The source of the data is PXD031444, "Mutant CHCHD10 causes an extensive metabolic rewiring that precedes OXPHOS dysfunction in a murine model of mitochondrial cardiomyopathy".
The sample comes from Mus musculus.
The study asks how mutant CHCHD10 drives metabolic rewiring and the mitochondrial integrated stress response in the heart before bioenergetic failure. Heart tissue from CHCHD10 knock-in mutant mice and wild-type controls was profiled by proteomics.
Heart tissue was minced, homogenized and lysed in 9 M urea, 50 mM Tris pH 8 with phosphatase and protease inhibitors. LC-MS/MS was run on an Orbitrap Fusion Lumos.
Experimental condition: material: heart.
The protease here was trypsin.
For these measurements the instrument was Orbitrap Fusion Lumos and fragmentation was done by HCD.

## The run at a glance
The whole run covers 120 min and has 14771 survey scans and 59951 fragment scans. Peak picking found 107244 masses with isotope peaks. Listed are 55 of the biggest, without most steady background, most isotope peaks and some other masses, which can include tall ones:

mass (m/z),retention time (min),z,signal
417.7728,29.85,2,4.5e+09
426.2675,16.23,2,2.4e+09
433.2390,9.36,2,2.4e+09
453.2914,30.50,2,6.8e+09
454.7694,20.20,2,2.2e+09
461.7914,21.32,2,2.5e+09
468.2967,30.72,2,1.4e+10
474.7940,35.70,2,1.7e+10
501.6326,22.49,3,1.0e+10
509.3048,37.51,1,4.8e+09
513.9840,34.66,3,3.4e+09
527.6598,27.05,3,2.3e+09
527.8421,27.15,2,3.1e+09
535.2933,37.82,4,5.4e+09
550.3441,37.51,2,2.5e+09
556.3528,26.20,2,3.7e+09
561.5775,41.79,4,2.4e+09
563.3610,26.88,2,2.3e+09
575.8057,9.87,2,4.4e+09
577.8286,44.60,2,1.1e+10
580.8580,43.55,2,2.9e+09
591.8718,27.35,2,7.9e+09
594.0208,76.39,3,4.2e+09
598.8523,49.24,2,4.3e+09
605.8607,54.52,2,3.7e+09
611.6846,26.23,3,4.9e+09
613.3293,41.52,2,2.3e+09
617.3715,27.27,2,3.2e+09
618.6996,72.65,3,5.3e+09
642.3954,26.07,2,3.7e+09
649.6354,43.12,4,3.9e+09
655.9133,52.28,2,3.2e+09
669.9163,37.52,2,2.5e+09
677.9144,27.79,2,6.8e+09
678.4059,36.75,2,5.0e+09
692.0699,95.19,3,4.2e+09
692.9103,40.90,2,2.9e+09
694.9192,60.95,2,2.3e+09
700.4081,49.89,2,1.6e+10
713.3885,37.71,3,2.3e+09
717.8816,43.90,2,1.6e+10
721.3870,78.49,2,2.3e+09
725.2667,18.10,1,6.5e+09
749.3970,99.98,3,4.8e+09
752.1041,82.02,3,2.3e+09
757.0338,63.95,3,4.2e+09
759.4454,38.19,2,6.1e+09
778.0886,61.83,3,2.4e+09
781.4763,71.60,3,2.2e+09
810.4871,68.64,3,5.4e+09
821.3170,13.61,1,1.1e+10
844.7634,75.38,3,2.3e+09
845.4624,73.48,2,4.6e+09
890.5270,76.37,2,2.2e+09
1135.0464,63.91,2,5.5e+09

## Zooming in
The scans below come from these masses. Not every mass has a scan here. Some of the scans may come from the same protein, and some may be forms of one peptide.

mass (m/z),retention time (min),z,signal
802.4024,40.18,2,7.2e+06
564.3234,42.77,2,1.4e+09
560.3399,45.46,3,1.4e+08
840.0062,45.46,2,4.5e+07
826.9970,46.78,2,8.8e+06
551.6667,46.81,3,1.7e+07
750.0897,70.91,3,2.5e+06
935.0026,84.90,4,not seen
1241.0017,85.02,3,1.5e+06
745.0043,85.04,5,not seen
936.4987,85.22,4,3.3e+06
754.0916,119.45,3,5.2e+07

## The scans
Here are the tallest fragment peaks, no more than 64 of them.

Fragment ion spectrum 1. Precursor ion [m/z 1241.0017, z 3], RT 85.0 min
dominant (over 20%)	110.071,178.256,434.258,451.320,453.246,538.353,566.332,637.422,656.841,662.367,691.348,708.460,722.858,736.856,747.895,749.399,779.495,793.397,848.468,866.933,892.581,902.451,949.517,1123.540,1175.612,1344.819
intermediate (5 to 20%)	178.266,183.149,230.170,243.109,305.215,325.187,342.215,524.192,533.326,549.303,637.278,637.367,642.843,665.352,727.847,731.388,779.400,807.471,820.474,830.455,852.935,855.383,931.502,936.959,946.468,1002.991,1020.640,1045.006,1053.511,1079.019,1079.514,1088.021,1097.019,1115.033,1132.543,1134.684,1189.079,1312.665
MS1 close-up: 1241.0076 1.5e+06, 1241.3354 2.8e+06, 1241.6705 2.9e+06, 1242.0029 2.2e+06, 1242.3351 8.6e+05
Shortlist: {"(tmtpro)-EVESVTPEHC(cam)IFASNTSALPINQIAAVSK(tmtpro)": "99%"}
Peaks accounted for: H immonium at 110.071, internal NQ at 243.109, cleaved tag at 305.215, internal PIN at 325.187, b1 at 434.258, y1 at 451.320, internal PINQ at 453.246, internal PEHC(cam) at 524.192, b2 at 533.326, y2 at 538.353, internal PINQI at 566.332, internal PEHC(cam)I at 637.278, internal PINQIA at 637.367, y3 at 637.422, b9²⁺ at 656.841, b3 at 662.367, y4 at 708.460, b10-H2O²⁺ at 727.847, b4-H2O at 731.388, b10²⁺ at 736.856, b4 at 749.399, y5 at 779.495, b11²⁺ at 793.397, a5 at 820.474, b5-H2O at 830.455, b5 at 848.468, b12²⁺ at 866.933, y6 at 892.581, b13²⁺ at 902.451, b6-H2O at 931.502, b14-H2O²⁺ at 936.959, b6 at 949.517, b15²⁺ at 1002.991, y7 at 1020.640, b16-NH3²⁺ at 1045.006, b16²⁺ at 1053.511, b17-H2O²⁺ at 1088.021, b17²⁺ at 1097.019, b18-H2O²⁺ at 1123.540, b18²⁺ at 1132.543, y8 at 1134.684, b8 at 1175.612, b19²⁺ at 1189.079, b9 at 1312.665, y10 at 1344.819

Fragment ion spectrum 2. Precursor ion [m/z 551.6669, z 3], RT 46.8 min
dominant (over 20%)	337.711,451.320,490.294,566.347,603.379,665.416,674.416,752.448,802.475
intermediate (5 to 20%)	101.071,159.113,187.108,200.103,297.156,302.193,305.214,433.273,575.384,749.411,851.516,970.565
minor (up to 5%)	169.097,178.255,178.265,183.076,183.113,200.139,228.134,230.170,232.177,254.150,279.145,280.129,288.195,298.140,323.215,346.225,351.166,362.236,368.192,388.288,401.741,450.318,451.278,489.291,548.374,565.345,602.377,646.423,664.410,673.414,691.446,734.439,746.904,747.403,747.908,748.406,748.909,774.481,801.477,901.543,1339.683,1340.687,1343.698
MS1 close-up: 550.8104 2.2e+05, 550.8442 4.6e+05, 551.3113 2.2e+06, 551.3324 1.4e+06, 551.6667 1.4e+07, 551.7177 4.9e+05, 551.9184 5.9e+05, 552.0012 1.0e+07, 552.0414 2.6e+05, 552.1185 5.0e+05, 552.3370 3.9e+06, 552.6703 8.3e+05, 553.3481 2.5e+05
Shortlist: {"(tmtpro)-GAGIAQVSVDK(tmtpro)": "99%"}
Peaks accounted for: Q immonium at 101.071, internal VS-CO at 159.113, internal VS-H2O at 169.097, internal VS at 187.108, internal AQ at 200.103, internal QV-CO at 200.139, internal QV at 228.134, cleaved tag at 305.214, b1 at 362.236, b2 at 433.273, y1 at 451.320, b3 at 490.294, y2 at 566.347, a4 at 575.384, b4 at 603.379, a5 at 646.423, y3 at 665.416, b5 at 674.416, y4-H2O at 734.439, y4 at 752.448, a6 at 774.481, b6 at 802.475, y5 at 851.516, b7 at 901.543, b8-H2O at 970.565

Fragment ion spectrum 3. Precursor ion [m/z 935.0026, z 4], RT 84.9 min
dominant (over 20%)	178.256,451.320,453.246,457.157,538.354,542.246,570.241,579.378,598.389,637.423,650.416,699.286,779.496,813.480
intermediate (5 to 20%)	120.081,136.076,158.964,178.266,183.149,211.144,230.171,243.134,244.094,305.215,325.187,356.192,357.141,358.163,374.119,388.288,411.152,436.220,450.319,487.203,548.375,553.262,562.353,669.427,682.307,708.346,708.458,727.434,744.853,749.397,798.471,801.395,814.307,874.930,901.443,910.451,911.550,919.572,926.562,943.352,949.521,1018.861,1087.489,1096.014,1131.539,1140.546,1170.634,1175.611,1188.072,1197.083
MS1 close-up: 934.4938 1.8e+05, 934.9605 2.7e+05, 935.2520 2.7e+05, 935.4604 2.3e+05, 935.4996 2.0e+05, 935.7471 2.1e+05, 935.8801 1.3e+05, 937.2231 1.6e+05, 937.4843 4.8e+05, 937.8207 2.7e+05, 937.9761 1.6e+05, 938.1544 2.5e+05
Against scan 1, this peptide measures about 16.00 Da heavier. Recurring here: that scan's b4, b6, b8, y1, y2, y3, y4 and y5. Shifted by that mass, divided by the ion's charge: scan 1's b10²⁺ to 744.853, b11²⁺ to 801.395, b12²⁺ to 874.930, b13²⁺ to 910.451, b18²⁺ to 1140.546.
Shortlist: {"(tmtpro)-EVESVTPEH(ox)C(cam)IFASNTSALPINQIAAVSK(tmtpro)": "80%", "(tmtpro)-EVESVTP(ox)EHC(cam)IFASNTSALPINQIAAVSK(tmtpro)": "5%"}
The doubt is over which residue is modified.
Peaks accounted for under the best match: F immonium at 120.081, cleaved tag at 305.215, internal PIN at 325.187, internal INQ at 356.192, y1 at 451.320, internal PINQ at 453.246, y2 at 538.354, y3 at 637.423, y4 at 708.458, b10²⁺ at 744.853, b4 at 749.397, y5 at 779.496, b11²⁺ at 801.395, b12²⁺ at 874.930, b13-H2O²⁺ at 901.443, b13²⁺ at 910.451, b6 at 949.521, b17-H2O²⁺ at 1096.014, b18-H2O²⁺ at 1131.539, b18²⁺ at 1140.546, b8 at 1175.611, b19-H2O²⁺ at 1188.072, b19²⁺ at 1197.083

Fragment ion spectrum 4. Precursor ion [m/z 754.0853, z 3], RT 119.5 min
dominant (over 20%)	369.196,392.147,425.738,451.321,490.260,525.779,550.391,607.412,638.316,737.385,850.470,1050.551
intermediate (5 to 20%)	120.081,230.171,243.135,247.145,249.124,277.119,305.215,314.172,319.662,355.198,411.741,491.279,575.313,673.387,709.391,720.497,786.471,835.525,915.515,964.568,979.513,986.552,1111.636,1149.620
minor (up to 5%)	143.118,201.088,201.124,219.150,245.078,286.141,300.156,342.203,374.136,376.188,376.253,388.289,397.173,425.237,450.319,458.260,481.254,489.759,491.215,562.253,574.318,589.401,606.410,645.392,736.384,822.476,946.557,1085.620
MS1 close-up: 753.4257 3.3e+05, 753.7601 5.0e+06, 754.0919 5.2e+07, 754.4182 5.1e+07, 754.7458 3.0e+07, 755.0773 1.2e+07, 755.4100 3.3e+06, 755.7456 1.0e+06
Shortlist: {"(tmtpro)-ADM(ox)VIEAVFEDLGVK(tmtpro)": "99%"}
Peaks accounted for: F immonium at 120.081, internal EA at 201.088, internal VF-CO at 219.150, internal IE at 243.135, internal ED at 245.078, internal VF at 247.145, internal FE-CO at 249.124, internal FE at 277.119, internal DLG at 286.141, internal EAV at 300.156, cleaved tag at 305.215, internal IEA at 314.172, internal VIE at 342.203, internal FED-H2O at 374.136, internal VFE at 376.188, b1 at 376.253, internal FED at 392.147, y1 at 451.321, internal VFED at 491.215, b2 at 491.279, y2 at 550.391, b3-CH4SO at 574.318, y3-H2O at 589.401, y3 at 607.412, b3 at 638.316, b4-CH4SO at 673.387, a4 at 709.391, y4 at 720.497, b4 at 737.385, b5-CH4SO at 786.471, a5 at 822.476, y5 at 835.525, b5 at 850.470, b6-CH4SO at 915.515, y6-H2O at 946.557, y6 at 964.568, b6 at 979.513, b7-CH4SO at 986.552, b7 at 1050.551, b8-CH4SO at 1085.620, y7 at 1111.636, b8 at 1149.620

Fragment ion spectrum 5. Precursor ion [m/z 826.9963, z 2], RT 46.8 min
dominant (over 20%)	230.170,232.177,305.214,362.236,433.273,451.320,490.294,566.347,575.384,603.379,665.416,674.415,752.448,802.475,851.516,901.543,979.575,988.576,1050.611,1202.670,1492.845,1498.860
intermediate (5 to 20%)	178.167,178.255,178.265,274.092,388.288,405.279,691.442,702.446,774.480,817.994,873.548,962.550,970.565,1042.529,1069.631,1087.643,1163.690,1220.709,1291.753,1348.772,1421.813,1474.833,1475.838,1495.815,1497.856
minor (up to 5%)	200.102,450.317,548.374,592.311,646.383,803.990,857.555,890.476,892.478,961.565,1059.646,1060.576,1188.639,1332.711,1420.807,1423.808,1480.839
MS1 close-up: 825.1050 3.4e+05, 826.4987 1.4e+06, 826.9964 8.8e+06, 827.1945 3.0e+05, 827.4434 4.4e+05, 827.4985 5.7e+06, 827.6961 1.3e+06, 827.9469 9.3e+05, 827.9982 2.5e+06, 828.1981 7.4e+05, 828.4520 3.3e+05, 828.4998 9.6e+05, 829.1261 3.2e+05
The same neutral mass as scan 2, at another charge and at about the same time. The peaks in common include that scan's b5, b6, b7, y1, y2, y3, y4 and y5.
Shortlist: {"(tmtpro)-GAGIAQVSVDK(tmtpro)": "99%"}
Peaks accounted for: internal AQ at 200.102, cleaved tag at 305.214, b1 at 362.236, a2 at 405.279, b2 at 433.273, y1 at 451.320, b3 at 490.294, y2 at 566.347, a4 at 575.384, b4 at 603.379, y10²⁺ at 646.383, y3 at 665.416, b5 at 674.415, y4 at 752.448, a6 at 774.480, b6 at 802.475, precursor-H2O²⁺ at 817.994, y5 at 851.516, a7 at 873.548, b7 at 901.543, y6-H2O at 961.565, y6-NH3 at 962.550, b8-H2O at 970.565, y6 at 979.575, b8 at 988.576, y7 at 1050.611, a9 at 1059.646, b9-H2O at 1069.631, b9 at 1087.643, y8 at 1163.690, b10 at 1202.670, y9 at 1220.709, y10 at 1291.753

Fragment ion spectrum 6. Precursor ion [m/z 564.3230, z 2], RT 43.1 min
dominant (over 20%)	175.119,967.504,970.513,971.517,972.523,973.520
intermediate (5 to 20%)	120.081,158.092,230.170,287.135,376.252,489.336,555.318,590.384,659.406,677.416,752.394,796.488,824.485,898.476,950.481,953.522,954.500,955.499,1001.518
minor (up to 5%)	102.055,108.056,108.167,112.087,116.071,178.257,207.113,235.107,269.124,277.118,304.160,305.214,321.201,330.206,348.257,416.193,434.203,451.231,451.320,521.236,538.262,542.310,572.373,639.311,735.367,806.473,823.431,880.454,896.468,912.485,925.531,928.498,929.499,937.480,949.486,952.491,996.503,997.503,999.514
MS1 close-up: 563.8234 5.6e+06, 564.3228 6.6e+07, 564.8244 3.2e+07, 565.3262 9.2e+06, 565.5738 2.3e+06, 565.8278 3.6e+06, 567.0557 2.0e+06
Shortlist: {"(tmtpro)-ALTSFER": "99%"}
Peaks accounted for: E immonium at 102.055, R-NH3 immonium at 112.087, F immonium at 120.081, y1-NH3 at 158.092, y1 at 175.119, y2-NH3 at 287.135, y2 at 304.160, cleaved tag at 305.214, a1 at 348.257, b1 at 376.252, y3-NH3 at 434.203, y3 at 451.231, b2 at 489.336, y4-NH3 at 521.236, y4 at 538.262, precursor-H2O²⁺ at 555.318, b3-H2O at 572.373, b3 at 590.384, y5 at 639.311, b4-H2O at 659.406, b4 at 677.416, y6-NH3 at 735.367, y6 at 752.394, a5 at 796.488, b5-H2O at 806.473, b5 at 824.485, a6 at 925.531, b6 at 953.522

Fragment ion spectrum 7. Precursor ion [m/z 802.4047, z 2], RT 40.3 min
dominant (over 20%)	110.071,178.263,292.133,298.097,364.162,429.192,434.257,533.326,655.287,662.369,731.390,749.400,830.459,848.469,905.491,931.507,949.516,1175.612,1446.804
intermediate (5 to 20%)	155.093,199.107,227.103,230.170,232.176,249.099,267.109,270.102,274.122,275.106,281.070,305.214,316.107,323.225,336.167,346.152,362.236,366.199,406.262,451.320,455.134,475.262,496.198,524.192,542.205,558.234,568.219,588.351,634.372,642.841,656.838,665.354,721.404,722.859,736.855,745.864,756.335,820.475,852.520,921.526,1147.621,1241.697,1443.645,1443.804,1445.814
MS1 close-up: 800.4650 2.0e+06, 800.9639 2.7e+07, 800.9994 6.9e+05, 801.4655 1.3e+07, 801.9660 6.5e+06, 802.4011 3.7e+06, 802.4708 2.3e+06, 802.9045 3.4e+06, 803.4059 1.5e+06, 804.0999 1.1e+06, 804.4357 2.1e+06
Relative to scan 1, the neutral mass is about 2117.19 Da lighter. Shared peaks include scan 1's b2, b3, b4, b5, b6, b8, b9²⁺ and b10²⁺.
Shortlist: {"(tmtpro)-EVESVTPEHC(cam)I": "99%"}
Peaks accounted for: H immonium at 110.071, internal TP at 199.107, internal PE at 227.103, internal EH-H2O at 249.099, internal EH at 267.109, internal HC(cam)-CO at 270.102, y2-H2O at 274.122, y2 at 292.133, internal HC(cam) at 298.097, cleaved tag at 305.214, internal PEH-H2O at 346.152, internal PEH at 364.162, a1 at 406.262, y3 at 429.192, b1 at 434.257, internal PEHC(cam) at 524.192, b2 at 533.326, y4 at 558.234, a3 at 634.372, y5 at 655.287, b9²⁺ at 656.838, b3 at 662.369, a4 at 721.404, b4-H2O at 731.390, b10²⁺ at 736.855, b4 at 749.400, y6 at 756.335, a5 at 820.475, b5-H2O at 830.459, b5 at 848.469, a6 at 921.526, b6-H2O at 931.507, b6 at 949.516, a8 at 1147.621, b8 at 1175.612

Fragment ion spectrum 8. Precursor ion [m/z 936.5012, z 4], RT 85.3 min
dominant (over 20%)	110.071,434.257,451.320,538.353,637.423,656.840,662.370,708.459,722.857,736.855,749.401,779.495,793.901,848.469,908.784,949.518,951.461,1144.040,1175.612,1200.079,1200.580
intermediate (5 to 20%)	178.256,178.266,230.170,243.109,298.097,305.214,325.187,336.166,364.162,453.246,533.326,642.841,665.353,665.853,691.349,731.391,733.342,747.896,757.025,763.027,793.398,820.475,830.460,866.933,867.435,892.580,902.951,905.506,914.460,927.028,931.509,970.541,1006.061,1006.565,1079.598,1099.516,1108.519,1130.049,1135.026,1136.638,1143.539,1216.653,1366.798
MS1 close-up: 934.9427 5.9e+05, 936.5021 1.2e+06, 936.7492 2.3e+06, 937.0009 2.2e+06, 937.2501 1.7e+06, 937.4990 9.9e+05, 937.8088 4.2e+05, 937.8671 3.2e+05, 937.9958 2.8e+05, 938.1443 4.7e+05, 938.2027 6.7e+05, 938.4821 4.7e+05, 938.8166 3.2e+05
Shortlist: no confident match

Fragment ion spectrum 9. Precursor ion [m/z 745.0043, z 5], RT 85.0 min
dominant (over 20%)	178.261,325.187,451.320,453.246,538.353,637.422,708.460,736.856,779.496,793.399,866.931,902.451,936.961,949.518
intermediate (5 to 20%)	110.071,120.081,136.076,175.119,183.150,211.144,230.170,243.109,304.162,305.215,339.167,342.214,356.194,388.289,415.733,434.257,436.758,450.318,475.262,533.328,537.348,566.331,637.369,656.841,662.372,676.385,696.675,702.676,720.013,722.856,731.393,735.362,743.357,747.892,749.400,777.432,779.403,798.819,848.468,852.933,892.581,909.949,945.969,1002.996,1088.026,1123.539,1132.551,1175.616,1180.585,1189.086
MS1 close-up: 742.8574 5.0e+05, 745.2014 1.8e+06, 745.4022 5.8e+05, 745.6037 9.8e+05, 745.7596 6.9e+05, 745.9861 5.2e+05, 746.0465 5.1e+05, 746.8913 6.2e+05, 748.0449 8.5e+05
Same neutral mass as scan 1, in a different charge state and at about the same time. Shared peaks include scan 1's b18²⁺, b19²⁺, y1, y2, y3, y4, y5 and y6.
Shortlist: {"(tmtpro)-EVESVTPEHC(cam)IFASNTSALPINQIAAVSK(tmtpro)": "99%"}
Peaks accounted for: H immonium at 110.071, F immonium at 120.081, internal LP-CO at 183.150, internal LP at 211.144, internal NQ at 243.109, cleaved tag at 305.215, internal PIN at 325.187, internal INQ at 356.194, b1 at 434.257, y1 at 451.320, internal PINQ at 453.246, b2 at 533.328, y2 at 538.353, internal PINQI at 566.331, internal PINQIA at 637.369, y3 at 637.422, b9²⁺ at 656.841, b3 at 662.372, y4 at 708.460, b4-H2O at 731.393, b10²⁺ at 736.856, b4 at 749.400, y5 at 779.496, b11²⁺ at 793.399, b5 at 848.468, b12²⁺ at 866.931, y6 at 892.581, b13²⁺ at 902.451, b14-H2O²⁺ at 936.961, b14²⁺ at 945.969, b6 at 949.518, b15²⁺ at 1002.996, b17-H2O²⁺ at 1088.026, b18-H2O²⁺ at 1123.539, b18²⁺ at 1132.551, b8 at 1175.616, b19-NH3²⁺ at 1180.585, b19²⁺ at 1189.086

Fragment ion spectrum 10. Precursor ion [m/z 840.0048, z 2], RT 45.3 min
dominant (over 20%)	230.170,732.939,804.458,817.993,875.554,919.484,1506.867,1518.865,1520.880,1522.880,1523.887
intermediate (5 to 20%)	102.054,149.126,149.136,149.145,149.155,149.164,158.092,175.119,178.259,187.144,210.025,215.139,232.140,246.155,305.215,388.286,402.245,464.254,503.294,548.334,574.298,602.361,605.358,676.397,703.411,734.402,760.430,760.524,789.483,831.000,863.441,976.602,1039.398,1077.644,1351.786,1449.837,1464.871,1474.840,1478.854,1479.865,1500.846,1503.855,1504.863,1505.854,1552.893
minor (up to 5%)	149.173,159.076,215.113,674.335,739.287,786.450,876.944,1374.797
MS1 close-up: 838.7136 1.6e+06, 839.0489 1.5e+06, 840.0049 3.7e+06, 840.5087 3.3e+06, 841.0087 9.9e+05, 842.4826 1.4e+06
Shortlist: {"TLLK(tmtpro)DTTVTGLGR": "99%"}
Peaks accounted for: y1-NH3 at 158.092, y1 at 175.119, a2 at 187.144, y2-NH3 at 215.113, b2 at 215.139, y2 at 232.140, cleaved tag at 305.215, y4 at 402.245, y5 at 503.294, y6 at 602.361, y10²⁺ at 676.397, y7 at 703.411, y11²⁺ at 732.939, b4 at 760.524, y8-H2O at 786.450, y12²⁺ at 789.483, y8 at 804.458, precursor-H2O²⁺ at 831.000, b5 at 875.554, y9 at 919.484, b6 at 976.602, b7 at 1077.644, y10 at 1351.786, y11 at 1464.871

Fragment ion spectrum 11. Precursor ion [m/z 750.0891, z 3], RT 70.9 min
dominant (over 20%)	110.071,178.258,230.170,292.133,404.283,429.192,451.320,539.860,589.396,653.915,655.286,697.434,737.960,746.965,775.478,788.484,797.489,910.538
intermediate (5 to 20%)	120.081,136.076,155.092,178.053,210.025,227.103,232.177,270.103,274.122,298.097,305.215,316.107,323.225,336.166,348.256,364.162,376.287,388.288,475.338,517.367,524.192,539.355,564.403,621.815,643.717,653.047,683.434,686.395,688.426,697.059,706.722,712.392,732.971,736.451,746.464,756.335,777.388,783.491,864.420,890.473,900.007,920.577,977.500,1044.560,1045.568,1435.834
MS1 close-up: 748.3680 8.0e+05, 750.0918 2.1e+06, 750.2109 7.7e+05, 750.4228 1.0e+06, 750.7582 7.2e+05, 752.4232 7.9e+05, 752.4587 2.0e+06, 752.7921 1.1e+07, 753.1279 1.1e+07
Relative to scan 7, this peptide measures about 644.45 Da heavier. Recurring here: that scan's y2, y3, y5 and y6.
Shortlist: {"(tmtpro)-VLK(tmtpro)EVESVTPEHC(cam)I": "99%"}
Peaks accounted for: H immonium at 110.071, internal PE at 227.103, internal HC(cam)-CO at 270.103, y2-H2O at 274.122, y2 at 292.133, internal HC(cam) at 298.097, cleaved tag at 305.215, internal PEH at 364.162, a1 at 376.287, b1 at 404.283, y3 at 429.192, b3²⁺ at 475.338, b2 at 517.367, internal PEHC(cam) at 524.192, b4²⁺ at 539.860, b5²⁺ at 589.396, b6²⁺ at 653.915, y5 at 655.286, b7-H2O²⁺ at 688.426, b7²⁺ at 697.434, b8-H2O²⁺ at 737.960, b8²⁺ at 746.965, y6 at 756.335, b9-H2O²⁺ at 788.484, b9²⁺ at 797.489, b11²⁺ at 910.538

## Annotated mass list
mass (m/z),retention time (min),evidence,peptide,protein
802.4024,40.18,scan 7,(tmtpro)-EVESVTPEHC(cam)I,Hadha
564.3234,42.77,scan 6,(tmtpro)-ALTSFER,Hadha
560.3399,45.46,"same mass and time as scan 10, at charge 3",TLLK(tmtpro)DTTVTGLGR,Hadha
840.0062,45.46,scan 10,TLLK(tmtpro)DTTVTGLGR,Hadha
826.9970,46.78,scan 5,(tmtpro)-GAGIAQVSVDK(tmtpro),Hadha
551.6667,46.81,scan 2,(tmtpro)-GAGIAQVSVDK(tmtpro),Hadha
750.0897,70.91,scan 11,(tmtpro)-VLK(tmtpro)EVESVTPEHC(cam)I,Hadha
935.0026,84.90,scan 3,(tmtpro)-EVESVTPEH(ox)C(cam)IFASNTSALPINQIAAVSK(tmtpro) (site uncertain),Hadha
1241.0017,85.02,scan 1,(tmtpro)-EVESVTPEHC(cam)IFASNTSALPINQIAAVSK(tmtpro),Hadha
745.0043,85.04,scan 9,(tmtpro)-EVESVTPEHC(cam)IFASNTSALPINQIAAVSK(tmtpro),Hadha
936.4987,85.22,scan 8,no label,-
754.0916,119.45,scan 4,(tmtpro)-ADM(ox)VIEAVFEDLGVK(tmtpro),Hadha

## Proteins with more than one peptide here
- Scans 1, 2, 3, 4, 5, 6, 7, 9, 10 and 11: 7 peptides of Trifunctional enzyme subunit alpha, mitochondrial (Hadha, Q8BMS1). These scans cover residues 373-383, 387-399, 416-422, 441-455 and 458-489 of its 763 residues.